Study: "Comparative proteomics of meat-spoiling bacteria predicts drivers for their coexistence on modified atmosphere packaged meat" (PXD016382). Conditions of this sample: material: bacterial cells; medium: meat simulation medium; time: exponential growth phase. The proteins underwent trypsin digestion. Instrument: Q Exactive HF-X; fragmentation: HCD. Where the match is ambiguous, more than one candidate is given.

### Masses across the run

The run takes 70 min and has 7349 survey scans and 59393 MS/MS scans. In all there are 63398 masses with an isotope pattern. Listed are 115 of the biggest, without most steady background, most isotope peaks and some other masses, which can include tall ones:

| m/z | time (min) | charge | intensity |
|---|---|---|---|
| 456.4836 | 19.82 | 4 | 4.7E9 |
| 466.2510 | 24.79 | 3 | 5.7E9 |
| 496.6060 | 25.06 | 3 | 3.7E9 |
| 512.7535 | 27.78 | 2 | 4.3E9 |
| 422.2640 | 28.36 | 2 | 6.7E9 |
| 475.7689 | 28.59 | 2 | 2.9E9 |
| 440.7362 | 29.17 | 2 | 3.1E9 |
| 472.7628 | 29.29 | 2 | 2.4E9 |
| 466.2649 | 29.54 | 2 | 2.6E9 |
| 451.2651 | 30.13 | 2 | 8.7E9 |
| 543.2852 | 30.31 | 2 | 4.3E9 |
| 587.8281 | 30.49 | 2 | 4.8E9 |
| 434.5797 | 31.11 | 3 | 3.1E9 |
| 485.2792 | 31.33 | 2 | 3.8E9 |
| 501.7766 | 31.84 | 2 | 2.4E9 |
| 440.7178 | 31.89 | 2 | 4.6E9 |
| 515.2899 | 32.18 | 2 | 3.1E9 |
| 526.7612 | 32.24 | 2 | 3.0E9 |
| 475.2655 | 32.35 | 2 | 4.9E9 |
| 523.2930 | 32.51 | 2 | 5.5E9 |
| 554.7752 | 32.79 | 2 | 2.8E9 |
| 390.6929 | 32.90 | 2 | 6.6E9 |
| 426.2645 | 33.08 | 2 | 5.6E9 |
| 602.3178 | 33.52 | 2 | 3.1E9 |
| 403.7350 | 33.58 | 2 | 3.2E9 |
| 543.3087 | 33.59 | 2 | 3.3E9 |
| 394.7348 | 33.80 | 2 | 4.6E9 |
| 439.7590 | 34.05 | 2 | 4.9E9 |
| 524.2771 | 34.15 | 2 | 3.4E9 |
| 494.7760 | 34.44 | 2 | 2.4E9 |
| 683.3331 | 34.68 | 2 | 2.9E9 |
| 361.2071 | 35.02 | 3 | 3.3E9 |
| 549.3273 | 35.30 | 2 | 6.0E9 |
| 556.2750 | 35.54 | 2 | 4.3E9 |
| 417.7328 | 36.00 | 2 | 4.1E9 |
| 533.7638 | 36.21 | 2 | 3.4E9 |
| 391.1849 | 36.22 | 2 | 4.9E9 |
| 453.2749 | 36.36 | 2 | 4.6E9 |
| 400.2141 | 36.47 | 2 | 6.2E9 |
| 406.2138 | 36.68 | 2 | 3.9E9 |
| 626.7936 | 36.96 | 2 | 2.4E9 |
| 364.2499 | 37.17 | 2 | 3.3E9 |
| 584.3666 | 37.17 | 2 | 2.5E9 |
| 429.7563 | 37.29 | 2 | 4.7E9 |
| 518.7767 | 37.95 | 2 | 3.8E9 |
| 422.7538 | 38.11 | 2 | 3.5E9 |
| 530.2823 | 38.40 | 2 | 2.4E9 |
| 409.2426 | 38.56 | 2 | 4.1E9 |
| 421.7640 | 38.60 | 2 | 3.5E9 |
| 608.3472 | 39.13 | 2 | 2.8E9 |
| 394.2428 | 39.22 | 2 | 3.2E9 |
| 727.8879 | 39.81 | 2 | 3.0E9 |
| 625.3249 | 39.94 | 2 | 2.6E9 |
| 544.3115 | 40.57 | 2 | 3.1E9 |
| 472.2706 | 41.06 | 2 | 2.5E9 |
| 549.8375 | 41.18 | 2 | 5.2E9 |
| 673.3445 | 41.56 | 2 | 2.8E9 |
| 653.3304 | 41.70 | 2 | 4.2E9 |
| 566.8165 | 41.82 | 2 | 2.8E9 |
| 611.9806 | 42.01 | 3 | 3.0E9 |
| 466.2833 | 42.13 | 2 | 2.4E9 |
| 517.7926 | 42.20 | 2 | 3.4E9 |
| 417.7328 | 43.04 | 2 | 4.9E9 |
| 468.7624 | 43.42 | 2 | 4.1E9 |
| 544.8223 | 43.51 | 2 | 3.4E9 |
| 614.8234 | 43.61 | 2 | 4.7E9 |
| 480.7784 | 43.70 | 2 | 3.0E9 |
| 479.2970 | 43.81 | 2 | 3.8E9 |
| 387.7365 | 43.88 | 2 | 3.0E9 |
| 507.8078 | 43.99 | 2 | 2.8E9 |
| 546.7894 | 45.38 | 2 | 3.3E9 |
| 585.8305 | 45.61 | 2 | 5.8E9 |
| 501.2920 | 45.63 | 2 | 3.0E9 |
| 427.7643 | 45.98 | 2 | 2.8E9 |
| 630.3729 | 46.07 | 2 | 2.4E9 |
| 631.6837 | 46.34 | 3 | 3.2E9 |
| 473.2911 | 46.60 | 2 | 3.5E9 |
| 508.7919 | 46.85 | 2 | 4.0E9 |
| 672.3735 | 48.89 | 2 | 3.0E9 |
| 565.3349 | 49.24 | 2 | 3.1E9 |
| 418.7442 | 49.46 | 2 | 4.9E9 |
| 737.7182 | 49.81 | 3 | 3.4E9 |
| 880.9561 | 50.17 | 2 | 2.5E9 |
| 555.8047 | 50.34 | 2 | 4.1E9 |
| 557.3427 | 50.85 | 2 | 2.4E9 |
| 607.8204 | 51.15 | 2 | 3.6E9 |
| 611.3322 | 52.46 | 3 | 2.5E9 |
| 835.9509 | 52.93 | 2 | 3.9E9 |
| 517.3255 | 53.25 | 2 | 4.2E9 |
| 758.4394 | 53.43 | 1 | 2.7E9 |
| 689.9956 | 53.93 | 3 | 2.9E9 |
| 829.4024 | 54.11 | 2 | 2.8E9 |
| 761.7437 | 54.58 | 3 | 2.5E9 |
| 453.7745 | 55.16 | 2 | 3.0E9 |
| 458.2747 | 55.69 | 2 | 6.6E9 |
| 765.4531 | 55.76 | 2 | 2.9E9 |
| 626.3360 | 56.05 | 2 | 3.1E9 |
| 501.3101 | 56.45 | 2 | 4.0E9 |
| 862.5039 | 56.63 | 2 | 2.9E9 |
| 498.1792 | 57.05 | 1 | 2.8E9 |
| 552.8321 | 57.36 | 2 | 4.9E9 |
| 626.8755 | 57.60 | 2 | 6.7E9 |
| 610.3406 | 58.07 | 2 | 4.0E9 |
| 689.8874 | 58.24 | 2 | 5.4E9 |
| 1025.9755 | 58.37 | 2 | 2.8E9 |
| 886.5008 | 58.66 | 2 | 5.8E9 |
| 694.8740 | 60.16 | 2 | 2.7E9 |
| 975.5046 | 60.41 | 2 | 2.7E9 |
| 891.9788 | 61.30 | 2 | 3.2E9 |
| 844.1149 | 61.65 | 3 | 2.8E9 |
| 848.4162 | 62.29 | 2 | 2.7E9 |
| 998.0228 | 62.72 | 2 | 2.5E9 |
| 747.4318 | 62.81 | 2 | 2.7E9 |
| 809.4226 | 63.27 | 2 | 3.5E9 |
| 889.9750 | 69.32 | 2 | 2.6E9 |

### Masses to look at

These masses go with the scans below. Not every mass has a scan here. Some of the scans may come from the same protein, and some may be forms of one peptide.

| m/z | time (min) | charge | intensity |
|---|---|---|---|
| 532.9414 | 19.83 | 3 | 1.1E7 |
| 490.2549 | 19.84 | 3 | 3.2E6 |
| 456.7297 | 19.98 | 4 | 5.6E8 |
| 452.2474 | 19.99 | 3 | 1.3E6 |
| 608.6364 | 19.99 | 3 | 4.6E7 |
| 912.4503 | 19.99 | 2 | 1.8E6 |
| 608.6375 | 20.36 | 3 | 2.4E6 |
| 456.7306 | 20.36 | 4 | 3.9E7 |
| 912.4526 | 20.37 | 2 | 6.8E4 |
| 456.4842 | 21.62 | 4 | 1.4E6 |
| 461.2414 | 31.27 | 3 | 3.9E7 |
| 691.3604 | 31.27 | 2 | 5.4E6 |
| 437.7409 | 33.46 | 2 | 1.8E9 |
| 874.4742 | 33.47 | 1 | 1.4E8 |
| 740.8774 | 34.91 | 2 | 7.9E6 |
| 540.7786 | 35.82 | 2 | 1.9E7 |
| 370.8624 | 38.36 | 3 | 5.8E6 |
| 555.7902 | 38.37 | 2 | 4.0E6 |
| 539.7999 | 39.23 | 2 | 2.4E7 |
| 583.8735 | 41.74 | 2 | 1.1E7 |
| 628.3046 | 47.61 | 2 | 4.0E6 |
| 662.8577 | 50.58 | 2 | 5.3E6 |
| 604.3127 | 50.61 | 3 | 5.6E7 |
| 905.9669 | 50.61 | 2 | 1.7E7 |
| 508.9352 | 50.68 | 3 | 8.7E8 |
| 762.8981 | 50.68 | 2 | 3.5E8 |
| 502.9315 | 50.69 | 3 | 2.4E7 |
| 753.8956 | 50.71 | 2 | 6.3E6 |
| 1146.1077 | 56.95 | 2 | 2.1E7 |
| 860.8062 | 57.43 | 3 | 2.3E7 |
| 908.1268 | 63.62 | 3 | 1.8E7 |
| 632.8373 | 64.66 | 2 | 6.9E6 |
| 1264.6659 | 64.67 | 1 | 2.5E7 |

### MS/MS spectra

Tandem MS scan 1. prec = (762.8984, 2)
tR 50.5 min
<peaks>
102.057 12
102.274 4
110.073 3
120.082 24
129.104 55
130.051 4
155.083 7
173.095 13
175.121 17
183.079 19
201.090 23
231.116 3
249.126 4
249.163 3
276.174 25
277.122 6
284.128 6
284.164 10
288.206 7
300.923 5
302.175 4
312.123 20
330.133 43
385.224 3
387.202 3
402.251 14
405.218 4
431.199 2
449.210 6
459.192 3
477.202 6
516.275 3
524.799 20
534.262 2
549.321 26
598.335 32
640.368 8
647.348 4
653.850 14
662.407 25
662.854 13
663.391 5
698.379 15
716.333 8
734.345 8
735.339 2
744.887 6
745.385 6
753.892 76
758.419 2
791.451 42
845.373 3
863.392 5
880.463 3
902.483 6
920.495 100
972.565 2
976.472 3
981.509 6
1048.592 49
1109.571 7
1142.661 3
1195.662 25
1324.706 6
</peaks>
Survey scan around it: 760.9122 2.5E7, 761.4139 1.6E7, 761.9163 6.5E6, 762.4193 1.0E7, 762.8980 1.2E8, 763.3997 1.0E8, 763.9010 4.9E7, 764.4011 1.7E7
Matched peaks: 920.495 is y7+ | 753.892 is precursor-H2O++ | 1048.592 is y8+ | 330.133 is b3+ | 791.451 is y6+ | 598.335 is y9++ | 549.321 is y4+ | 662.407 is y5+ | 276.174 is FK internal | 1195.662 is y9+ | 120.082 is immonium F | 201.090 is b2+ | 524.799 is y8++ | 312.123 is b3-H2O+ | 183.079 is b2-H2O+ | 175.121 is y1+ | 698.379 is y11++ | 402.251 is y3+ | 653.850 is y10-H2O++ | 662.854 is y10++ | 173.095 is a2+ | 102.057 is a1+ | 716.333 is b6-H2O+ | 734.345 is b6+ | 288.206 is y2+ | 477.202 is b4+ | 277.122 is EF internal | 902.483 is y7-H2O+ | 449.210 is a4+ | 1324.706 is y10+ | 863.392 is b7+ | 405.218 is EFK internal | 249.126 is EF-CO internal | 459.192 is b4-H2O+ | 385.224 is y3-NH3+ | 976.472 is b8+ | 845.373 is b7-H2O+ | 534.262 is EFKE internal
Interpretation: EAEFKEELFNLR (confidence 99%)
Protein: Large ribosomal subunit protein uL29 (rpmC, A0A9Q3XSP5)
Probable co-eluting peptide: STLIQTENLTFTR (2+), giving 302.175 is b3+ | 880.463 is y7+ | 981.509 is y8+ | 1109.571 is y9+

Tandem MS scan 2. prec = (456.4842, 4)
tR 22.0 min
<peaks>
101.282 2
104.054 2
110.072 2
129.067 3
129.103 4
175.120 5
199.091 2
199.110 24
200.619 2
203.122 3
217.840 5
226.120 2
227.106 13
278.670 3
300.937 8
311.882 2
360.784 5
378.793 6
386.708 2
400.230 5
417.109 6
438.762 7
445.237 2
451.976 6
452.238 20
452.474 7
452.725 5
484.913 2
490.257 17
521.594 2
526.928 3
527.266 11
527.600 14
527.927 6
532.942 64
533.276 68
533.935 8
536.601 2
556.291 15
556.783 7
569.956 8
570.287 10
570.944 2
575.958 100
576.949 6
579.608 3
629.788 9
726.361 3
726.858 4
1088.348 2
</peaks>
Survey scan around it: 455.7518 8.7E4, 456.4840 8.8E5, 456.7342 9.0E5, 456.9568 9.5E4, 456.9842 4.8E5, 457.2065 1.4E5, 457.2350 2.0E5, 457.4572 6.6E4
Matched peaks: 575.958 is y14+++ | 533.276 is y13+++ iso1 | 532.942 is y13+++ | 199.110 is a2+ | 452.238 is y11+++ | 490.257 is y12+++ | 556.291 is y9++ | 227.106 is b2+ | 451.976 is precursor-H2O++++ | 175.120 is y1+ | 400.230 is y3+ | 726.858 is y12-NH3++ iso1 | 726.361 is y12-NH3++ | 278.670 is y4++ | 386.708 is y6++ | 200.619 is y3++ | 226.120 is PQ internal
Interpretation: PEQNSRPQNSERPQR (confidence 99%)
Protein: Small ribosomal subunit protein bS18 (rpsR, A0A9Q3STW5)

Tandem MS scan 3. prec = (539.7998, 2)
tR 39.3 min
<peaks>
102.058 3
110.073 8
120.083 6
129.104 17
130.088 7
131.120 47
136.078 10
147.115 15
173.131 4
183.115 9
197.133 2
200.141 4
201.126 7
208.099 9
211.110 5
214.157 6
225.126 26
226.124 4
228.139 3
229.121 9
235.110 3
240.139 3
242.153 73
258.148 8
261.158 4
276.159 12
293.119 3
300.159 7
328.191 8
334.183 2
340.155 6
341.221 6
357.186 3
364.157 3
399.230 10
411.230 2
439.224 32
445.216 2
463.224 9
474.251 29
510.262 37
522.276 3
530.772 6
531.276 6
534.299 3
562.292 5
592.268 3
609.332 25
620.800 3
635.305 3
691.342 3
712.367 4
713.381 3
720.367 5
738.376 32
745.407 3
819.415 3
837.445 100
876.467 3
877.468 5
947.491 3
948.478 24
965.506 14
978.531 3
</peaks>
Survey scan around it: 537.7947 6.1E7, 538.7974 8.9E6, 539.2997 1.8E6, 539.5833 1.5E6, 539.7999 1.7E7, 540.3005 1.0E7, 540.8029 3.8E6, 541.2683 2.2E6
Matched peaks: 837.445 is y7+ | 242.153 is b2+ | 510.262 is y4+ | 738.376 is y6+ | 439.224 is y3+ | 474.251 is y8-H2O++ | 225.126 is b2-NH3+ | 609.332 is y5+ | 948.478 is y8-NH3+ | 129.104 is y1-H2O+ | 147.115 is y1+ | 965.506 is y8+ | 276.159 is y2+ | 136.078 is immonium Y | 399.230 is VEVA internal | 229.121 is VE internal | 463.224 is EVAY internal | 328.191 is VEV internal | 258.148 is y2-H2O+ | 130.088 is y1-NH3+ | 300.159 is EVA internal | 201.126 is VE-CO internal | 341.221 is b3+ | 214.157 is a2+ | 720.367 is y6-H2O+ | 211.110 is VE-H2O internal | 235.110 is AY internal | 293.119 is YE internal | 364.157 is AYE internal | 947.491 is y8-H2O+ | 102.058 is immonium E | 334.183 is VAY internal
Interpretation: IQVEVAYEK (confidence 99%)
Protein: Uncharacterized protein (C122C_1022, A0ABP2B7K3)

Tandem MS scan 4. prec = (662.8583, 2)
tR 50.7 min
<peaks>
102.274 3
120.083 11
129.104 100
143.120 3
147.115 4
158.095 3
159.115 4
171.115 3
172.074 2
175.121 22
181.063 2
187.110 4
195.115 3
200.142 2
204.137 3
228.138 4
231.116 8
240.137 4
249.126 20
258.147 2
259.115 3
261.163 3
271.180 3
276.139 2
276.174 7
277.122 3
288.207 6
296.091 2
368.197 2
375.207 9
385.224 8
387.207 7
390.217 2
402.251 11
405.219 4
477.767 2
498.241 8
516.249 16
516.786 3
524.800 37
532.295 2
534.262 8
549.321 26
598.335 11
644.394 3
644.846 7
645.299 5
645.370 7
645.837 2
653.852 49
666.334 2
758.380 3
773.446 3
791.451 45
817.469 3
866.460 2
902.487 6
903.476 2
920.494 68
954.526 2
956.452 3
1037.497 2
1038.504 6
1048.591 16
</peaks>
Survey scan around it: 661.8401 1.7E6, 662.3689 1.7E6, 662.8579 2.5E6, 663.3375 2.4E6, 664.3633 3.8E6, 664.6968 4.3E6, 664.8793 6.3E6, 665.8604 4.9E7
Compared with scan 1, the neutral mass is about 200.08 Da lighter. Recurring here: scan 1's y2+, y3+, y4+, y6+, y7+, y8+, y8++ and y9++. Shifted by that mass: that scan's b4+ to 277.122 (b2+ here), b6+ to 534.262 (b4+ here).
Matched peaks: 920.494 is y7+ | 653.852 is precursor-H2O++ | 791.451 is y6+ | 524.800 is y8++ | 549.321 is y4+ | 175.121 is y1+ | 249.126 is a2+ | 1048.591 is y8+ | 516.249 is b4-H2O+ | 120.083 is immonium F | 402.251 is y3+ | 598.335 is y9++ | 375.207 is LFN internal | 385.224 is y3-NH3+ | 534.262 is b4+ | 276.174 is FK internal | 387.207 is b3-H2O+ | 288.207 is y2+ | 902.487 is y7-H2O+ | 645.299 is b5-H2O+ | 240.137 is KE-H2O internal | 405.219 is b3+ | 228.138 is NL internal | 271.180 is y2-NH3+ | 158.095 is y1-NH3+ | 277.122 is b2+ | 758.380 is b6-H2O+ | 773.446 is y6-H2O+ | 261.163 is LF internal | 200.142 is NL-CO internal | 532.295 is y4-NH3+ | 903.476 is y7-NH3+ | 258.147 is KE internal
Interpretation: EFKEELFNLR (confidence 99%)
Protein: Large ribosomal subunit protein uL29 (rpmC, A0A9Q3XSP5)

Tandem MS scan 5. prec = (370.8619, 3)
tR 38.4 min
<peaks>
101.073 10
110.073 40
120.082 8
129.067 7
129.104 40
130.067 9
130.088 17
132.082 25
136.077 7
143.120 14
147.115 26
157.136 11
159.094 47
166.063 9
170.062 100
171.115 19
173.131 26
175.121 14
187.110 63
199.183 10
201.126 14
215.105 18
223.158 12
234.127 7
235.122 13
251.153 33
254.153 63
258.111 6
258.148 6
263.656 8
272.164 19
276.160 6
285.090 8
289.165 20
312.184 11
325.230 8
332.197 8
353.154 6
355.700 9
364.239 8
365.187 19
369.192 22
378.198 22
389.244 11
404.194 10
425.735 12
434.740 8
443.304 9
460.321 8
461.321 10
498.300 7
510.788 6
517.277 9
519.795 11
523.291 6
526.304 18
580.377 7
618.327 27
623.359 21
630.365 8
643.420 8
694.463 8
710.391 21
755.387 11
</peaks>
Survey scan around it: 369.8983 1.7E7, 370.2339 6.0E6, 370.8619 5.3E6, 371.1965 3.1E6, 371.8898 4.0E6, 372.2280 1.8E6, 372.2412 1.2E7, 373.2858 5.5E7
Matched peaks: 159.094 is immonium W | 129.104 is y1-H2O+ | 110.073 is immonium H | 147.115 is y1+ | 623.359 is y5+ | 710.391 is y6+ | 365.187 is precursor-NH3+++ | 526.304 is y4+ | 130.088 is y1-NH3+ | 312.184 is y5++ | 389.244 is y3+ | 355.700 is y6++ | 263.656 is y4++ | 276.160 is y2+ | 258.148 is y2-H2O+
Interpretation: WDVSPHIEK (confidence 99%)
Protein: Uncharacterized protein (C122C_1022, A0ABP2B7K3)
Probable co-eluting peptide: AGILHTIDGGR (3+), giving 129.067 is b2+ | 175.121 is y1+ | 289.165 is y3+ | 404.194 is y4+ | 517.277 is y5+ | 618.327 is y6+ | 755.387 is y7+

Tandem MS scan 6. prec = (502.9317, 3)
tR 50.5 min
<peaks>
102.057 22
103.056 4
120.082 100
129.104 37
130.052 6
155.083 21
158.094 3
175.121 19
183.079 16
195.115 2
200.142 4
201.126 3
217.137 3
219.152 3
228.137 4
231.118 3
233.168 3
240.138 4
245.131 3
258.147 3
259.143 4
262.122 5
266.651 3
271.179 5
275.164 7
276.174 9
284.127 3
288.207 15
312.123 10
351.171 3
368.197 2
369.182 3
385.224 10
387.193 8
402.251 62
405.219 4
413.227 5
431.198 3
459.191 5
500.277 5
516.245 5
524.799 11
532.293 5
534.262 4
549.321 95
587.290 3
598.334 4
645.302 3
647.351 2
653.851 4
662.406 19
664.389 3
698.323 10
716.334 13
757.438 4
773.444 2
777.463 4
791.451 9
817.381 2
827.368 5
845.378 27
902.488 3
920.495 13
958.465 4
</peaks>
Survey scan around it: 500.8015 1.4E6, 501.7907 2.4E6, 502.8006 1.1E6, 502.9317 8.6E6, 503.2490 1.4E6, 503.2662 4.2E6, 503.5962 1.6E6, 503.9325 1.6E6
Against scan 1, this peptide measures about 18.01 Da lighter. The peaks in common include that scan's y2+, y3+, y4+, y5+, y6+, y7+, y8++ and y9++. Moved by the same mass: scan 1's b3+ to 312.123, b4+ to 459.191, b6+ to 716.334, b7+ to 845.378, b8+ to 958.465.
Matched peaks: 120.082 is immonium F | 549.321 is y4+ | 402.251 is y3+ | 845.378 is b7+ | 102.057 is a1+ | 662.406 is y5+ | 175.121 is y1+ | 183.079 is b2-H2O+ | 288.207 is y2+ | 920.495 is y7+ | 716.334 is b6+ | 524.799 is y8++ | 312.123 is b3+ | 385.224 is y3-NH3+ | 698.323 is b6-H2O+ | 276.174 is FK internal | 791.451 is y6+ | 387.193 is KEE internal | 275.164 is y4++ | 532.293 is y4-NH3+ | 500.277 is KEEL internal | 262.122 is FN internal | 459.191 is b4+ | 271.179 is y2-NH3+ | 827.368 is b7-H2O+ | 228.137 is NL internal | 598.334 is y9++ | 534.262 is FKEE internal | 958.465 is b8+ | 200.142 is NL-CO internal | 240.138 is KE-H2O internal | 653.851 is y10++ | 405.219 is FKE internal | 158.094 is y1-NH3+ | 284.127 is a3+ | 369.182 is KEE-H2O internal | 902.488 is y7-H2O+ | 258.147 is KE internal | 431.198 is a4+ | 266.651 is y4-NH3++ | 587.290 is b5+ | 817.381 is a7+ | 773.444 is y6-H2O+
Interpretation: EAE[Dehydrated]FKEELFNLR (confidence 85%)
Protein: Large ribosomal subunit protein uL29 (rpmC, A0A9Q3XSP5)

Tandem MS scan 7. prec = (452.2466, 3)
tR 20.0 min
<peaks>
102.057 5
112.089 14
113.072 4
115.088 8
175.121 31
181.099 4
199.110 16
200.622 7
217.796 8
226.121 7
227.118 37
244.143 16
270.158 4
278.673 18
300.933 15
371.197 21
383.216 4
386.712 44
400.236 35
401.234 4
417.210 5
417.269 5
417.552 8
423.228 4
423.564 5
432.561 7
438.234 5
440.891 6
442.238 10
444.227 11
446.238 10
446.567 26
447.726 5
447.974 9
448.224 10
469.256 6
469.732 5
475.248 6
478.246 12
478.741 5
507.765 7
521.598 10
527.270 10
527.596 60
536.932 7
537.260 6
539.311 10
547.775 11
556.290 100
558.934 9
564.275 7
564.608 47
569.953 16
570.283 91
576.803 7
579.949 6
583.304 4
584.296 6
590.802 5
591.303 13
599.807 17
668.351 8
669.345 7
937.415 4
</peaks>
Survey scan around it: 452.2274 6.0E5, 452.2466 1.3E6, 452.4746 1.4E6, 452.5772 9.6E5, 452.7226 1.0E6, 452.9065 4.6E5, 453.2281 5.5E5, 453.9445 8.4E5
Compared with scan 2, this peptide measures about 468.19 Da lighter. Shared peaks include that scan's y1+, y3+, y3++, y4++, y6++ and y9++.
Matched peaks: 556.290 is y9++ | 386.712 is y6++ | 227.118 is b2-NH3+ | 400.236 is y3+ | 175.121 is y1+ | 446.567 is precursor-NH3+++ | 371.197 is y9+++ | 278.673 is y4++ | 244.143 is b2+ | 112.089 is immonium R-NH3 | 478.246 is b8++ | 547.775 is y9-NH3++ | 539.311 is y4-NH3+ | 446.238 is precursor-H2O+++ | 668.351 is y5-NH3+ | 200.622 is y3++ | 226.121 is PQ internal | 507.765 is y8++ | 469.256 is b4+ | 469.732 is b8-NH3++ | 102.057 is immonium E | 590.802 is b10++ | 423.564 is y10+++ iso1 | 423.228 is y10+++ | 270.158 is y4-NH3++ | 583.304 is b5+
Interpretation: SRPQNSERPQR (confidence 90%)
Protein: Small ribosomal subunit protein bS18 (rpsR, A0A9Q3STW5)

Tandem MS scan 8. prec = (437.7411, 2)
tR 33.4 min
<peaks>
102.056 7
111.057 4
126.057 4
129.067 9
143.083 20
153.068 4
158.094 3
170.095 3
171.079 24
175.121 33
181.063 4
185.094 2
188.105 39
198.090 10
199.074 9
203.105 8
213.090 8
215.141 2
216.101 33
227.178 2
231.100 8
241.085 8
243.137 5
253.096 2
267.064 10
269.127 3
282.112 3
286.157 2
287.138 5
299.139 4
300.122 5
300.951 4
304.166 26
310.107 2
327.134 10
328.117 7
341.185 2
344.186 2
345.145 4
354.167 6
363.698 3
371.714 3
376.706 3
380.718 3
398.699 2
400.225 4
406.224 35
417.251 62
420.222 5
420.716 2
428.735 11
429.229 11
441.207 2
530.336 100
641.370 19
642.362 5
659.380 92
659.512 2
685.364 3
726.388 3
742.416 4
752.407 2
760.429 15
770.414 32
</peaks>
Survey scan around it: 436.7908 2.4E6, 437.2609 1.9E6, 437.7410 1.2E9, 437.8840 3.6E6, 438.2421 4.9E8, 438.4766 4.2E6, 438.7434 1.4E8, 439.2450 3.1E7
Matched peaks: 530.336 is y4+ | 659.380 is y5+ | 417.251 is y3+ | 188.105 is a2+ | 175.121 is y1+ | 216.101 is b2+ | 304.166 is y2+ | 641.370 is y5-H2O+ | 760.429 is y6+ | 429.229 is precursor-NH3++ | 428.735 is precursor-H2O++ | 327.134 is b3-H2O+ | 198.090 is b2-H2O+ | 199.074 is b2-NH3+ | 231.100 is TE internal | 203.105 is TE-CO internal | 213.090 is TE-H2O internal | 328.117 is b3-NH3+ | 102.056 is immonium E | 243.137 is EL internal | 287.138 is y2-NH3+ | 400.225 is y3-NH3+ | 345.145 is b3+ | 742.416 is y6-H2O+ | 158.094 is y1-NH3+ | 380.718 is y6++ | 371.714 is y6-H2O++ | 441.207 is b4-NH3+ | 227.178 is LL internal | 286.157 is y2-H2O+ | 215.141 is EL-CO internal | 344.186 is TEL internal
Interpretation: NTELLER (confidence 99%)
Protein: Small ribosomal subunit protein bS18 (rpsR, A0A9Q3STW5)

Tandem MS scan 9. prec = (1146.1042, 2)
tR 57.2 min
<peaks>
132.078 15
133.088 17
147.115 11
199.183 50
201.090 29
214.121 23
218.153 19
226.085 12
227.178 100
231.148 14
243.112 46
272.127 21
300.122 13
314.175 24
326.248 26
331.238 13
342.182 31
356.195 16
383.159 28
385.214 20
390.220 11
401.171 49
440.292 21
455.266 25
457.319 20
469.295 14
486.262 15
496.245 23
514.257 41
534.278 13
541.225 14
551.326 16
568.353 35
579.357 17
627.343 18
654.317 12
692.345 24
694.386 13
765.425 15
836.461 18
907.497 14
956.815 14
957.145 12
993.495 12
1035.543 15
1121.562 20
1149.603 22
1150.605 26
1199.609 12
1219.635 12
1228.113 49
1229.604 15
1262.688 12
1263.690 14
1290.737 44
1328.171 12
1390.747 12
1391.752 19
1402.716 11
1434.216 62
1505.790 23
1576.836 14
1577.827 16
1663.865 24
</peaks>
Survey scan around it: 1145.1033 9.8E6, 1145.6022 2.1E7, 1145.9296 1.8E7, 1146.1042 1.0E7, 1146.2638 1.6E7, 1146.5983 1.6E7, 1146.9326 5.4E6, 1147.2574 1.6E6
Matched peaks: none made
Interpretation: no reliable match

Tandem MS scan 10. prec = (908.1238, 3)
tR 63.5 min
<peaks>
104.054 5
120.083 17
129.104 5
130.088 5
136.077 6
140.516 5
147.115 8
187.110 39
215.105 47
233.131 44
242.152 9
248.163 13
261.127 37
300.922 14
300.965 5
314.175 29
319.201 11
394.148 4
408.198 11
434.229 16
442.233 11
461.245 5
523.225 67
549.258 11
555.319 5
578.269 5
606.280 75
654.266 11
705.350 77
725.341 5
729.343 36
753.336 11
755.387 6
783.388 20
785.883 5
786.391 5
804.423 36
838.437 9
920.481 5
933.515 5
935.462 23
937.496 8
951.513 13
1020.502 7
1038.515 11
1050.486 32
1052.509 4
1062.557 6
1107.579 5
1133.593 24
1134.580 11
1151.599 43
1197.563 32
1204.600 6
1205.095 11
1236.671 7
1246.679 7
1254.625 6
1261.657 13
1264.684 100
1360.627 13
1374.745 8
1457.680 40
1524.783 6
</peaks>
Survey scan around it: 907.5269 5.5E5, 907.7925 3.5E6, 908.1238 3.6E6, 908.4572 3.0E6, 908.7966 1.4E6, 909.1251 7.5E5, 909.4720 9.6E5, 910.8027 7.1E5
Matched peaks: 1264.684 is b12+ | 705.350 is y7+ | 606.280 is y6+ | 523.225 is PYFD internal | 215.105 is b2+ | 233.131 is PY-CO internal | 1151.599 is b11+ | 1457.680 is y13+ | 187.110 is a2+ | 261.127 is PY internal | 729.343 is y13++ | 804.423 is y8+ | 1197.563 is y11+ | 1050.486 is y10+ | 314.175 is b3+ | 1133.593 is b11-H2O+ | 935.462 is y9+ | 783.388 is b7+ | 120.083 is immonium F | 434.229 is y4+ | 1360.627 is y12+ | 248.163 is y2+ | 408.198 is PYF internal | 654.266 is PYFDM internal | 1205.095 is y22++ iso1 | 549.258 is y5+ | 1038.515 is b10+ | 319.201 is y3+ | 753.336 is PYFDMV internal | 1134.580 is b11-NH3+ | 147.115 is y1+ | 1246.679 is b12-H2O+ | 1020.502 is b10-H2O+ | 136.077 is immonium Y | 755.387 is a7+ | 1204.600 is y22++ | 130.088 is y1-NH3+ | 786.391 is y14++ iso1 | 104.054 is immonium M | 129.104 is y1-H2O+ | 461.245 is b4+ | 785.883 is y14++ | 394.148 is FDM internal
Interpretation: DVVFANHPGTLLPYFDMVVGDDATK with an M+1 precursor (confidence 99%)
Protein: Uncharacterized protein (C122C_1022, A0ABP2B7K3)

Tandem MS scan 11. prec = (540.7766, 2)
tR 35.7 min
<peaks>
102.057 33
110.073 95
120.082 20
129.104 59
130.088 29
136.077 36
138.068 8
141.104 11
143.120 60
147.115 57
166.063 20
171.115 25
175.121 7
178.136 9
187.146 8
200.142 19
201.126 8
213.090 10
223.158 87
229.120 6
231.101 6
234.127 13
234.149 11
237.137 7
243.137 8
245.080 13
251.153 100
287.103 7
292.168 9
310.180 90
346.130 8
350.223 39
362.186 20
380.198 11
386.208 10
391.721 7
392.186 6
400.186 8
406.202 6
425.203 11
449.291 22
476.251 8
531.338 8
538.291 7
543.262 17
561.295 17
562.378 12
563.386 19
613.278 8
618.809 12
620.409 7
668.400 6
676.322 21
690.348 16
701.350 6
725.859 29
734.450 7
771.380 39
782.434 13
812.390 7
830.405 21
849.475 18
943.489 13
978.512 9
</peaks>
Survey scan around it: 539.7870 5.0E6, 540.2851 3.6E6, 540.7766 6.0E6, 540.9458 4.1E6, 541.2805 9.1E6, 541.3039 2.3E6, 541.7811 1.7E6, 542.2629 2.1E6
Matched peaks: 251.153 is b2+ | 110.073 is immonium H | 310.180 is y2+ | 223.158 is a2+ | 129.104 is y1-H2O+ | 147.115 is y1+ | 771.380 is b6+ | 136.077 is immonium Y | 102.057 is immonium E | 130.088 is y1-NH3+ | 830.405 is y6+ | 362.186 is b3-H2O+ | 543.262 is b4+ | 943.489 is y7+ | 380.198 is b3+ | 425.203 is y3+ | 292.168 is y2-H2O+ | 243.137 is IE internal | 201.126 is ID-CO internal | 812.390 is y6-H2O+ | 538.291 is y4+ | 406.202 is IEY internal | 229.120 is ID internal | 392.186 is YID internal
Interpretation: HIEYIDYK (confidence 99%)
Protein: Small ribosomal subunit protein bS18 (rpsR, A0A9Q3STW5)

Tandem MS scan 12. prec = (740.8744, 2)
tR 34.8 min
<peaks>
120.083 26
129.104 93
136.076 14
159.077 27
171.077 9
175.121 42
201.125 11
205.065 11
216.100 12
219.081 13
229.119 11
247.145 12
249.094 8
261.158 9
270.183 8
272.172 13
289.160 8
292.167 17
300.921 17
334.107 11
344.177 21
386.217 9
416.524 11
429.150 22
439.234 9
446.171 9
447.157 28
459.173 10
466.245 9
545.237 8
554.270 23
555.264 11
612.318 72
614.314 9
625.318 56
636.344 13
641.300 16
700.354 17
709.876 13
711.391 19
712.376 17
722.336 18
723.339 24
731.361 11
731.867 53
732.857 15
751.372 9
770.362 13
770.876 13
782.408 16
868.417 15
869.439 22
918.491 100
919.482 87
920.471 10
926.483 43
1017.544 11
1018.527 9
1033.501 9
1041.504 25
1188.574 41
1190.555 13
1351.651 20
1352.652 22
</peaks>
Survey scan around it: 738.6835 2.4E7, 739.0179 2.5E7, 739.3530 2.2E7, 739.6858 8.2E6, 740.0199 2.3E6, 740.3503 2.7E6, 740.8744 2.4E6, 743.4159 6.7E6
Matched peaks: 918.491 is y8+ | 731.867 is precursor-H2O++ | 175.121 is y1+ | 447.157 is b4-NH3+ | 1352.652 is y12+ | 136.076 is immonium Y | 636.344 is y5+ | 216.100 is b2+ | 1017.544 is y9+ | 466.245 is y3+ | 446.171 is b4-H2O+ | 545.237 is b5-H2O+
Interpretation: QSTM[Oxidation]VPANGIYQR (confidence 95%)
Protein: Uncharacterized protein (C122C_1022, A0ABP2B7K3)
Probable co-eluting peptide: KYFDGSAVPENPR (2+), giving 272.172 is y2+ | 292.167 is b2+ | 386.217 is y3+ | 439.234 is b3+ | 612.318 is y5+ | 926.483 is y9+ | 1041.504 is y10+ | 1188.574 is y11+

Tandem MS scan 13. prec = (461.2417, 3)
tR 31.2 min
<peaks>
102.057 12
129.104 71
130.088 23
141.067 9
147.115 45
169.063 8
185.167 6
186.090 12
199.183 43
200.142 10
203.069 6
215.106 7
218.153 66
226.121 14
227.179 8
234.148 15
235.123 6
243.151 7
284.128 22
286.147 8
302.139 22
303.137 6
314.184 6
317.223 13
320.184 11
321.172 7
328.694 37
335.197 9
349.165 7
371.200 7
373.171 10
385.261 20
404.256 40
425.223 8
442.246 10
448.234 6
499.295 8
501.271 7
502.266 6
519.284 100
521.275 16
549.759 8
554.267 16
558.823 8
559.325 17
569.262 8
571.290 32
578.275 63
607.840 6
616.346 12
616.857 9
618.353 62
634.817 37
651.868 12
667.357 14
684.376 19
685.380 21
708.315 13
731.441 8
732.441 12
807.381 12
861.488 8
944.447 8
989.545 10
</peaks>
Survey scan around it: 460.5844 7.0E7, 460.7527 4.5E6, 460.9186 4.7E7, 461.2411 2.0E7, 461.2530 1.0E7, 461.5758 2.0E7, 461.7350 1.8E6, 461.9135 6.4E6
Matched peaks: 129.104 is y1-H2O+ | 578.275 is y11++ | 147.115 is y1+ | 199.183 is a2+ | 634.817 is y12++ | 130.088 is y1-NH3+ | 234.148 is y2+ | 708.315 is y6+ | 807.381 is y7+ | 102.057 is immonium E | 335.197 is y3+ | 944.447 is y8+ | 227.179 is b2+ | 549.759 is y10++ | 349.165 is GGPH internal
Interpretation: ILGGPHVDEETSK (confidence 99%)
Protein: Uncharacterized protein (C122C_1022, A0ABP2B7K3)

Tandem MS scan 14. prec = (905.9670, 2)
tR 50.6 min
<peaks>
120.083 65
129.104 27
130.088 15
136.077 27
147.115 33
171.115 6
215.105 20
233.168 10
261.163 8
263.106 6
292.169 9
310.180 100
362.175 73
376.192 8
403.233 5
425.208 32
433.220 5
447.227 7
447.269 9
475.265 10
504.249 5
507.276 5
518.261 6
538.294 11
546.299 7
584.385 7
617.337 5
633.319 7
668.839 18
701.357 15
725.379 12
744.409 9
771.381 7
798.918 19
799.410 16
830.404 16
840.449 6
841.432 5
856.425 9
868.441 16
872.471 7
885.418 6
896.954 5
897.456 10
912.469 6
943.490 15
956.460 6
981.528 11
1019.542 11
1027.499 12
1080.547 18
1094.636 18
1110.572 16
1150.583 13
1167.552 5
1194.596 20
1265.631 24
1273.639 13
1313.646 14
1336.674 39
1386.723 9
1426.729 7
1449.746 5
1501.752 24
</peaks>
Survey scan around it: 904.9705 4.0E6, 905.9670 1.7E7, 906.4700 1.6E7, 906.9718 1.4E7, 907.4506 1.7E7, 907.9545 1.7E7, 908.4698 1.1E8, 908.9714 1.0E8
Against scan 11, this peptide measures about 730.38 Da heavier. Shared peaks include that scan's y1+, y2+, y3+, y4+, y6+ and y7+. Shifted by that mass: scan 11's b2+ to 981.528 (b9+ here), b3+ to 1110.572 (b10+ here), b4+ to 1273.639 (b11+ here), b6+ to 1501.752 (b13+ here).
Matched peaks: 310.180 is y2+ | 362.175 is b3+ | 120.083 is immonium F | 1336.674 is y11+ | 147.115 is y1+ | 425.208 is y3+ | 129.104 is y1-H2O+ | 136.077 is immonium Y | 1265.631 is y10+ | 1501.752 is b13+ | 215.105 is b2+ | 1194.596 is y9+ | 798.918 is y13++ | 668.839 is y11++ | 1080.547 is y8+ | 1110.572 is b10+ | 868.441 is b8+ | 830.404 is y6+ | 701.357 is y5+ | 943.490 is y7+ | 130.088 is y1-NH3+ | 1273.639 is b11+ | 725.379 is y12++ | 538.294 is y4+ | 981.528 is b9+ | 897.456 is precursor-NH3++ | 475.265 is b4+ | 233.168 is FI-CO internal | 1386.723 is b12+ | 292.169 is y2-H2O+ | 447.269 is a4+ | 856.425 is y14++ | 261.163 is FI internal | 376.192 is DFI internal | 546.299 is b5+ | 447.227 is DFIA internal | 633.319 is y10++ | 263.106 is DF internal | 840.449 is a8+ | 896.954 is precursor-H2O++ | 1449.746 is y12+ | 617.337 is b6+
Interpretation: VDFIAANHIEYIDYK (confidence 99%)
Protein: Small ribosomal subunit protein bS18 (rpsR, A0A9Q3STW5)

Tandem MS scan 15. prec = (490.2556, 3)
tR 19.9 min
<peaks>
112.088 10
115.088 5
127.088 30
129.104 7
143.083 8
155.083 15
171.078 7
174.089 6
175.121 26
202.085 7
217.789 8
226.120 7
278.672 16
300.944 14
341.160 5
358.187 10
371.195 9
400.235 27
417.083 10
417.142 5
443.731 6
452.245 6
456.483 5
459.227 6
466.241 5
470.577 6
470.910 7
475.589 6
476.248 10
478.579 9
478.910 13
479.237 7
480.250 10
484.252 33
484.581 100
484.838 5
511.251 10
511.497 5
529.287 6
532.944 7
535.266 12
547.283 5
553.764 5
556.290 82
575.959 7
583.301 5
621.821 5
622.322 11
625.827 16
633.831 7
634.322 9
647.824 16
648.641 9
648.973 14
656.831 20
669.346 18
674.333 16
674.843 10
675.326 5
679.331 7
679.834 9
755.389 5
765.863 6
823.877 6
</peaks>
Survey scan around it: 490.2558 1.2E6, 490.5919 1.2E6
Against scan 7, the neutral mass is about 114.03 Da heavier. Shared peaks include that scan's y1+, y3+, y4++, y9++ and y9+++. Moved by the same mass, divided by the ion's charge: scan 7's b8++ to 535.266 (b9++ here), b10++ to 647.824 (b11++ here), y6++ to 443.731 (y7++ here).
Matched peaks: 484.581 is precursor-NH3+++ | 556.290 is y9++ | 484.252 is precursor-H2O+++ | 400.235 is y3+ | 175.121 is y1+ | 669.346 is y11-NH3++ | 625.827 is y10-NH3++ | 647.824 is b11++ | 278.672 is y4++ | 535.266 is b9++ | 358.187 is b3+ | 112.088 is immonium R-NH3 | 371.195 is y9+++ | 679.331 is b6-H2O+ | 226.120 is PQ internal | 202.085 is b2+ | 452.245 is y11+++ | 443.731 is y7++ | 174.089 is a2+ | 583.301 is b5+ | 341.160 is b3-NH3+ | 755.389 is y6-NH3+ | 547.283 is y9-H2O++
Interpretation: NSRPQNSERPQR (confidence 99%)
Protein: Small ribosomal subunit protein bS18 (rpsR, A0A9Q3STW5)

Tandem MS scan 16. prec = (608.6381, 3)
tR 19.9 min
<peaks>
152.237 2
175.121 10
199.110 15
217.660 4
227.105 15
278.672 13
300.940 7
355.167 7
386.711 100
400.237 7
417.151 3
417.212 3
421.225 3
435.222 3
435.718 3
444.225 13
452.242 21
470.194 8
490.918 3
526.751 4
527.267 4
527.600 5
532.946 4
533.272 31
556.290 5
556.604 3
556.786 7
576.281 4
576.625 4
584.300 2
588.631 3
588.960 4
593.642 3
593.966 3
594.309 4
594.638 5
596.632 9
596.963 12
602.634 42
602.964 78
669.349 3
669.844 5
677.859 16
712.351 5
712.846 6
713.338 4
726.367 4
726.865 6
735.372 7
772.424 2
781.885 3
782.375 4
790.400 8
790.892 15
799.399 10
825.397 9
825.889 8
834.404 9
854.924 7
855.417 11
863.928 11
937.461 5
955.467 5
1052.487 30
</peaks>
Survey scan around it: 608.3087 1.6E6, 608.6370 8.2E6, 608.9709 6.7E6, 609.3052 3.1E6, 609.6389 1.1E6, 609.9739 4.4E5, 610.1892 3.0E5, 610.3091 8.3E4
Compared with scan 2, the neutral mass is about 0.98 Da heavier. The peaks in common include that scan's b2+, y1+, y3+, y4++ and y6++. Shifted by that mass, divided by the ion's charge: scan 2's y9++ to 556.786, y13+++ to 533.272.
Matched peaks: 386.711 is y6++ | 602.964 is precursor-NH3+++ | 602.634 is precursor-H2O+++ | 533.272 is y13+++ | 1052.487 is b9+ | 227.105 is b2+ | 199.110 is a2+ | 790.892 is y13-NH3++ | 444.225 is y7++ | 278.672 is y4++ | 855.417 is y14-NH3++ | 863.928 is y14++ | 799.399 is y13++ | 175.121 is y1+ | 825.397 is b14++ | 790.400 is y13-H2O++ | 735.372 is y12++ | 400.237 is y3+ | 355.167 is b3+ | 556.786 is y9++ | 854.924 is y14-H2O++ | 712.846 is b12++ | 726.865 is y12-NH3++ | 712.351 is b6+ | 937.461 is b8+ | 669.844 is y11-NH3++ | 726.367 is y12-H2O++ | 526.751 is b9++ | 435.718 is y7-NH3++ | 435.222 is y7-H2O++ | 669.349 is y11-H2O++ | 772.424 is y6+
Interpretation: PEQNSRPQN[Deamidated]SERPQR (confidence 90%); PEQN[Deamidated]SRPQNSERPQR (confidence 5%)
The site of the modification is ambiguous.
Protein: Small ribosomal subunit protein bS18 (rpsR, A0A9Q3STW5)

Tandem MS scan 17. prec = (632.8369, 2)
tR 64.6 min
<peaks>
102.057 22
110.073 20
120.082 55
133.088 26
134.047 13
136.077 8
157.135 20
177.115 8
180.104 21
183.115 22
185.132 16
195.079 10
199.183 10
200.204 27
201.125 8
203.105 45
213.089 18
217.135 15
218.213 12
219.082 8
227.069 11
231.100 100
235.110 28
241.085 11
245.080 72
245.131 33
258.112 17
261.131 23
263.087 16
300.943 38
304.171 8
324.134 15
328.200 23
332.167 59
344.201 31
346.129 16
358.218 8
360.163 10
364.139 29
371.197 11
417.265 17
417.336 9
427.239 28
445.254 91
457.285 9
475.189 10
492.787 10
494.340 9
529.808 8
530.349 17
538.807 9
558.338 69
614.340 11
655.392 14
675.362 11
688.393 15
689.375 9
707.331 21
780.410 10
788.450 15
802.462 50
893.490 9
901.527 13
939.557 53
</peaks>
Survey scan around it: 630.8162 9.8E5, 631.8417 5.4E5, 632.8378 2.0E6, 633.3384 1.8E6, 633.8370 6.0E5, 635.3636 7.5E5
Matched peaks: 445.254 is b4+ | 245.080 is y2-H2O+ | 558.338 is b5+ | 332.167 is b3+ | 120.082 is immonium F | 802.462 is b7+ | 344.201 is PFV internal | 364.139 is y3+ | 427.239 is b4-H2O+ | 261.131 is b2+ | 102.057 is immonium E | 707.331 is y6+ | 263.087 is y2+ | 346.129 is y3-H2O+ | 655.392 is b6+ | 901.527 is b8+ | 134.047 is y1+ | 494.340 is b5-CH4SO+ | 457.285 is LPFV internal | 304.171 is a3+ | 358.218 is LPF internal
Interpretation: IM[Oxidation]ALLPFVTED (confidence 99%)
Protein: Small ribosomal subunit protein bS18 (rpsR, A0A9Q3STW5)

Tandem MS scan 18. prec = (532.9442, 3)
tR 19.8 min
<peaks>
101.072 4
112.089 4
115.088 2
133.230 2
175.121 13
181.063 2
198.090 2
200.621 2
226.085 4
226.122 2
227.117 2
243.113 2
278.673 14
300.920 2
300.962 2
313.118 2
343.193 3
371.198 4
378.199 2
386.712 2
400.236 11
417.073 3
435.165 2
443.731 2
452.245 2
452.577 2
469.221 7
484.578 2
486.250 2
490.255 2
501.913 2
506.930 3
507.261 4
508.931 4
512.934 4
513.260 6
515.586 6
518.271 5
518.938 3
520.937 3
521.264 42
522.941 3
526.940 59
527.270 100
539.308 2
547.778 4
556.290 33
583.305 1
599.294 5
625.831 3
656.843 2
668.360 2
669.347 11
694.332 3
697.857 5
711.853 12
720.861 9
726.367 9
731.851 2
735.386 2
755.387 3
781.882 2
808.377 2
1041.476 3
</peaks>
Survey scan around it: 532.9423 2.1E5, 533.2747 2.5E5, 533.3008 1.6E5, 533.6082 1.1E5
Against scan 15, this peptide measures about 128.07 Da heavier. The two peak together, so the shorter may have broken off the longer in the ion source. Shared peaks include scan 15's y1+, y3+, y4++, y7++ and y9++. Moved by the same mass, divided by the ion's charge: scan 15's b3+ to 486.250 (b4+ here), b9++ to 599.294 (b10++ here), b11++ to 711.853 (b12++ here).
Matched peaks: 527.270 is precursor-NH3+++ | 526.940 is precursor-H2O+++ | 556.290 is y9++ | 278.673 is y4++ | 175.121 is y1+ | 711.853 is b12++ | 669.347 is y11-NH3++ | 400.236 is y3+ | 726.367 is y12-NH3++ | 469.221 is b4-NH3+ | 599.294 is b10++ | 101.072 is a1+ | 112.089 is immonium R-NH3 | 226.085 is b2-NH3+ | 547.778 is y9-NH3++ | 694.332 is b6-NH3+ | 343.193 is y5++ | 1041.476 is b9+ | 755.387 is y6-NH3+ | 625.831 is y10-NH3++ | 539.308 is y4-NH3+ | 313.118 is b3-NH3+ | 386.712 is y6++ | 486.250 is b4+ | 490.255 is y12+++ | 668.360 is y5-NH3+ | 243.113 is b2+ | 226.122 is PQ internal | 378.199 is y6-NH3++ | 200.621 is y3++ | 443.731 is y7++ | 808.377 is b7-NH3+ | 583.305 is b5+
Interpretation: QNSRPQNSERPQR (confidence 99%)
Protein: Small ribosomal subunit protein bS18 (rpsR, A0A9Q3STW5)

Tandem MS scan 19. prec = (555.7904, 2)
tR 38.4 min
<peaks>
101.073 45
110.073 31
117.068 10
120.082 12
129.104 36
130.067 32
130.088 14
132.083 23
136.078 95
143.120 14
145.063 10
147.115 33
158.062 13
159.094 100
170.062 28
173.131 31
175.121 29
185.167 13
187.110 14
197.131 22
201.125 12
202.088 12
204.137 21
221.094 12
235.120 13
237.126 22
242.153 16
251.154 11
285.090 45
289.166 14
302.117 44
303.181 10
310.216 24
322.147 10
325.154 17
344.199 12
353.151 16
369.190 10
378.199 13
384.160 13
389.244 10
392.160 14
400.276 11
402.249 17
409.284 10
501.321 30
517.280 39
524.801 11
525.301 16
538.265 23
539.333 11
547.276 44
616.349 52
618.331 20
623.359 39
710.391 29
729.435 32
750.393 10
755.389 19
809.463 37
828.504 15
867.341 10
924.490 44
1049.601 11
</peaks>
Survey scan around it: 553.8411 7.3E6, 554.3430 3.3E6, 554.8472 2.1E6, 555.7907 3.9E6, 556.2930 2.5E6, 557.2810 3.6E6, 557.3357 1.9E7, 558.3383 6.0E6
The same neutral mass as scan 5, at another charge and at about the same time. Recurring here: scan 5's y1+, y3+, y5+ and y6+.
Matched peaks: 159.094 is immonium W | 302.117 is b2+ | 547.276 is precursor-NH3++ | 924.490 is y8+ | 623.359 is y5+ | 809.463 is y7+ | 129.104 is y1-H2O+ | 147.115 is y1+ | 110.073 is immonium H | 710.391 is y6+ | 130.088 is y1-NH3+ | 303.181 is y5-H2O++ | 389.244 is y3+
Interpretation: WDVSPHIEK (confidence 99%)
Protein: Uncharacterized protein (C122C_1022, A0ABP2B7K3)
Probable co-eluting peptide: AGILHTIDGGR (2+), giving 175.121 is y1+ | 242.153 is b3+ | 289.166 is y3+ | 517.280 is y5+ | 618.331 is y6+ | 755.389 is y7+

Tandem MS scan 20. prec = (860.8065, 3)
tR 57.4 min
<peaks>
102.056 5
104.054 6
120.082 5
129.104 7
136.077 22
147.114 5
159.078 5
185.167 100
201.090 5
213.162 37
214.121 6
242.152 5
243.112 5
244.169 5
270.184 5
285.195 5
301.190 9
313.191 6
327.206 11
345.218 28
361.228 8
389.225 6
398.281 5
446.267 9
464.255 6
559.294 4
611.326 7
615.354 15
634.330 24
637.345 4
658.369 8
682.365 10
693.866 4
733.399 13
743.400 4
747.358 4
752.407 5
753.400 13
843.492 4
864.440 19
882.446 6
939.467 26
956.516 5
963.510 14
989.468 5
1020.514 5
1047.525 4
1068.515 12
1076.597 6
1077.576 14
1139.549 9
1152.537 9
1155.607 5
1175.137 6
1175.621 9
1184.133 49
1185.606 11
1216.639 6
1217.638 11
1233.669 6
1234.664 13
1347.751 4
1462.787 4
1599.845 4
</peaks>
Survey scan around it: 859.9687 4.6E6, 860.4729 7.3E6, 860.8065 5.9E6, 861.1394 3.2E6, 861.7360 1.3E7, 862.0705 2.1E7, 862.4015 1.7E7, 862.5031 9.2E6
Matched peaks: 185.167 is a2+ | 1184.133 is y23++ | 213.162 is b2+ | 345.218 is y3+ | 634.330 is y6+ | 864.440 is y8+ | 963.510 is y9+ | 1077.576 is y20++ | 1234.664 is y12+ | 733.399 is y7+ | 327.206 is b4+ | 1217.638 is y12-NH3+ | 446.267 is y4+ | 1175.621 is y23-NH3++ | 129.104 is y1-H2O+ | 1076.597 is y10+ | 104.054 is immonium M | 313.191 is LQA internal | 214.121 is VN internal | 1233.669 is y24++ | 270.184 is b3+ | 242.152 is QL internal | 956.516 is y18++ | 1155.607 is y22++ | 752.407 is b15++ | 159.078 is GT internal | 243.112 is NQ internal | 147.114 is y1+ | 743.400 is b15-H2O++ | 1347.751 is y13+ | 1599.845 is y15+ | 1462.787 is y14+ | 559.294 is y5-H2O+
Interpretation: IVGGVNQLQAHDLGTLVMVGMTPTK with an M+1 precursor (confidence 99%)
Protein: Uncharacterized protein (C122C_1022, A0ABP2B7K3)

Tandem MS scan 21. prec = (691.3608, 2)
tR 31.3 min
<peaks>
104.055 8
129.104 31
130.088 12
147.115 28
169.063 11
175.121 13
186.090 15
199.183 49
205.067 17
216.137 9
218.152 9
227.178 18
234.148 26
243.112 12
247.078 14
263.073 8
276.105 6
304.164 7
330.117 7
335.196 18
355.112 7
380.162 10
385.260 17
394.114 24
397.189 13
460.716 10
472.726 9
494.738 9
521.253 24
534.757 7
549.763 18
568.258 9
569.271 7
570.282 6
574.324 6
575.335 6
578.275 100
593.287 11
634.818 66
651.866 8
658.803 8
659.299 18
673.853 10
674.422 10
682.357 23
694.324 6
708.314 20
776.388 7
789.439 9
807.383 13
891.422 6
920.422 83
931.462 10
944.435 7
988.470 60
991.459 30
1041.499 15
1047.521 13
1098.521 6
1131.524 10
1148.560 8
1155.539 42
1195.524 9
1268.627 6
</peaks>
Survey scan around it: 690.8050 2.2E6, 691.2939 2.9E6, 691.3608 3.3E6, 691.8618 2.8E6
The same neutral mass as scan 13, at another charge and at about the same time. The peaks in common include that scan's y1+, y2+, y3+, y6+, y7+, y10++, y11++ and y12++.
Matched peaks: 578.275 is y11++ | 634.818 is y12++ | 199.183 is a2+ | 1155.539 is y11+ | 129.104 is y1-H2O+ | 147.115 is y1+ | 234.148 is y2+ | 521.253 is y9++ | 682.357 is precursor-H2O++ | 708.314 is y6+ | 227.178 is b2+ | 335.196 is y3+ | 549.763 is y10++ | 1041.499 is y9+ | 807.383 is y7+ | 1047.521 is b10+ | 130.088 is y1-NH3+ | 593.287 is y5+ | 472.726 is y8++ | 789.439 is b8+ | 216.137 is y2-H2O+ | 569.271 is y11-H2O++ | 575.335 is b6+ | 1098.521 is y10+ | 1268.627 is y12+
Interpretation: ILGGPHVDEETSK (confidence 99%)
Protein: Uncharacterized protein (C122C_1022, A0ABP2B7K3)

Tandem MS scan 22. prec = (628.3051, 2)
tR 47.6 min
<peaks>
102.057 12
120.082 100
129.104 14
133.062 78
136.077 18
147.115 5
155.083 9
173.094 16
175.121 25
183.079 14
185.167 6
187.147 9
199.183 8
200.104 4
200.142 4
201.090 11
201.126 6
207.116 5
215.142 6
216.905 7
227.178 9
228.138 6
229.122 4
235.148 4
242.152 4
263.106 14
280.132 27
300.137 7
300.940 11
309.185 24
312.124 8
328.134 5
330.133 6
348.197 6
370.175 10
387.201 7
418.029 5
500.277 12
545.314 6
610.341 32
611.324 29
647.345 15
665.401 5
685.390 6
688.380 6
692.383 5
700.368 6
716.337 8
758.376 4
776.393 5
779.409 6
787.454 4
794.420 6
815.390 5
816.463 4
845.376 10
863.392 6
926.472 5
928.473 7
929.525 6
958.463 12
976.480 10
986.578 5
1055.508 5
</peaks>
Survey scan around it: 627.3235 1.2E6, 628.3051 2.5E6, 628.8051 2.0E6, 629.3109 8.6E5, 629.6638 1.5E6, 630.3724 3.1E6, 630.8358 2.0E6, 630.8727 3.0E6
Compared with scan 1, this peptide measures about 269.19 Da lighter. Recurring here: that scan's b2+, b3+, b7+ and b8+. Moved by the same mass: that scan's y3+ to 133.062 (y1+ here), y4+ to 280.132 (y2+ here), y8+ to 779.409 (y6+ here), y9+ to 926.472 (y7+ here), y10+ to 1055.508 (y8+ here).
Matched peaks: 120.082 is immonium F | 133.062 is y1+ | 280.132 is y2+ | 173.094 is a2+ | 263.106 is y2-NH3+ | 183.079 is b2-H2O+ | 500.277 is KEEL internal | 102.057 is a1+ | 958.463 is b8-H2O+ | 201.090 is b2+ | 845.376 is b7-H2O+ | 976.480 is b8+ | 716.337 is b6-H2O+ | 312.124 is b3-H2O+ | 779.409 is y6+ | 863.392 is b7+ | 330.133 is b3+ | 926.472 is y7+ | 1055.508 is y8+
Interpretation: EAEFKEELFN (confidence 99%)
Protein: Large ribosomal subunit protein uL29 (rpmC, A0A9Q3XSP5)

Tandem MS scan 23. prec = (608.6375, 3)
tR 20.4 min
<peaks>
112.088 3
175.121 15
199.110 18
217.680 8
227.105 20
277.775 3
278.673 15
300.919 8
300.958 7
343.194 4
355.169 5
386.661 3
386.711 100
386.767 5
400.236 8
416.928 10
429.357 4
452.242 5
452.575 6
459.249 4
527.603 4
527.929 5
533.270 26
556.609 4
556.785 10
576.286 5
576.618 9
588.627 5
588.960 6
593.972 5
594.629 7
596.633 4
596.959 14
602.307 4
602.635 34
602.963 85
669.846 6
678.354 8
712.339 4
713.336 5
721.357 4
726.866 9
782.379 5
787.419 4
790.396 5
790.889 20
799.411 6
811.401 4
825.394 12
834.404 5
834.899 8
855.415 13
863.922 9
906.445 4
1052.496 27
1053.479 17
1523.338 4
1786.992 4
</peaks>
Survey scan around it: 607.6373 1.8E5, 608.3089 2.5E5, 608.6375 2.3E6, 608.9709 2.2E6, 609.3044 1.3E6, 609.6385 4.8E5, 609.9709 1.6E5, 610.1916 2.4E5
The same precursor as scan 16 and at about the same time. Shared peaks include scan 16's y1+, y3+, y4++, y6++, y9++, y13++, y13+++ and y14++.
Matched peaks: 386.711 is y6++ | 602.963 is precursor-NH3+++ | 602.635 is precursor-H2O+++ | 1052.496 is b9+ | 533.270 is y13+++ | 790.889 is y13-NH3++ | 227.105 is b2+ | 199.110 is a2+ | 175.121 is y1+ | 278.673 is y4++ | 855.415 is y14-NH3++ | 825.394 is b14++ | 556.785 is y9++ | 576.618 is y14+++ iso1 | 863.922 is y14++ | 726.866 is y12-NH3++ | 678.354 is y11++ | 400.236 is y3+ | 799.411 is y13++ | 669.846 is y11-NH3++ | 790.396 is y13-H2O++ | 576.286 is y14+++ | 355.169 is b3+ | 712.339 is b6+ | 343.194 is y5++ | 112.088 is immonium R-NH3
Interpretation: PEQNSRPQN[Deamidated]SERPQR (confidence 98%)
Protein: Small ribosomal subunit protein bS18 (rpsR, A0A9Q3STW5)

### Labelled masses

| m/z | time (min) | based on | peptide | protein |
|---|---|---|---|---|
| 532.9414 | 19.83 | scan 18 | QNSRPQNSERPQR | rpsR |
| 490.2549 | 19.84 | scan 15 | NSRPQNSERPQR | rpsR |
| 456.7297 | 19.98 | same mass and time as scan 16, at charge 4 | PEQNSRPQN[Deamidated]SERPQR (site uncertain) | rpsR |
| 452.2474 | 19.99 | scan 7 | SRPQNSERPQR | rpsR |
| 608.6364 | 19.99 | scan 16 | PEQNSRPQN[Deamidated]SERPQR (site uncertain) | rpsR |
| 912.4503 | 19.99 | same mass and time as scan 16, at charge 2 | PEQNSRPQN[Deamidated]SERPQR (site uncertain) | rpsR |
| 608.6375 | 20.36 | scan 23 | PEQNSRPQN[Deamidated]SERPQR | rpsR |
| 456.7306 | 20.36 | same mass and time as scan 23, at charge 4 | PEQNSRPQN[Deamidated]SERPQR | rpsR |
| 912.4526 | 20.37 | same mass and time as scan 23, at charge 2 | PEQNSRPQN[Deamidated]SERPQR | rpsR |
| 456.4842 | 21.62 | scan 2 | PEQNSRPQNSERPQR | rpsR |
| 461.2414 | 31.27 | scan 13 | ILGGPHVDEETSK | Uncharacterized protein (A0ABP2B7K3) |
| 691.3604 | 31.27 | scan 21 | ILGGPHVDEETSK | Uncharacterized protein (A0ABP2B7K3) |
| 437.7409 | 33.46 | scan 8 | NTELLER | rpsR |
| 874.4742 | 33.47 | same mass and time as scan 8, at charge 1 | NTELLER | rpsR |
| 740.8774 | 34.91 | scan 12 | QSTM[Oxidation]VPANGIYQR | Uncharacterized protein (A0ABP2B7K3) |
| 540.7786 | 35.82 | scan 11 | HIEYIDYK | rpsR |
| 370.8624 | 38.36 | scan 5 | WDVSPHIEK | Uncharacterized protein (A0ABP2B7K3) |
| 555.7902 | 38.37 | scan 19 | WDVSPHIEK | Uncharacterized protein (A0ABP2B7K3) |
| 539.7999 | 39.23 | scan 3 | IQVEVAYEK | Uncharacterized protein (A0ABP2B7K3) |
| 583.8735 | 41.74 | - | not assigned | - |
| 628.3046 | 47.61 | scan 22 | EAEFKEELFN | rpmC |
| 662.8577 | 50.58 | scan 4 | EFKEELFNLR | rpmC |
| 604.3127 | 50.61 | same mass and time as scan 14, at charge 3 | VDFIAANHIEYIDYK | rpsR |
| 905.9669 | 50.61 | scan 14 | VDFIAANHIEYIDYK | rpsR |
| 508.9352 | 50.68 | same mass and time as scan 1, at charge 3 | EAEFKEELFNLR | rpmC |
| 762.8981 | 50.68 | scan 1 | EAEFKEELFNLR | rpmC |
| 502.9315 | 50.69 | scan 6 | EAE[Dehydrated]FKEELFNLR | rpmC |
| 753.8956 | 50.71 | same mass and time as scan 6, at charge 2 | EAE[Dehydrated]FKEELFNLR | rpmC |
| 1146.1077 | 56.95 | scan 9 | not assigned | - |
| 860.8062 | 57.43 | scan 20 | IVGGVNQLQAHDLGTLVMVGMTPTK with an M+1 precursor | Uncharacterized protein (A0ABP2B7K3) |
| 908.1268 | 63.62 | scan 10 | DVVFANHPGTLLPYFDMVVGDDATK with an M+1 precursor | Uncharacterized protein (A0ABP2B7K3) |
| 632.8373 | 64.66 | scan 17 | IM[Oxidation]ALLPFVTED | rpsR |
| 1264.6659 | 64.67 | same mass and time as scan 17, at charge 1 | IM[Oxidation]ALLPFVTED | rpsR |

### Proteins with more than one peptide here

- Scans 1, 4, 6 and 22: 3 peptides of Large ribosomal subunit protein uL29 (rpmC, A0A9Q3XSP5). These scans cover residues 19-30 of its 68 residues.
- Scans 2, 7, 8, 11, 14, 15, 16, 17, 18 and 23: 8 peptides of Small ribosomal subunit protein bS18 (rpsR, A0A9Q3STW5). These scans cover residues 2-16, 30-51 and 84-94 of its 94 residues.
- Scans 3, 5, 10, 12, 13, 19, 20 and 21: 6 peptides of Uncharacterized protein (C122C_1022, A0ABP2B7K3). These scans cover residues 82-116, 167-216 and 253-261 of its 263 residues.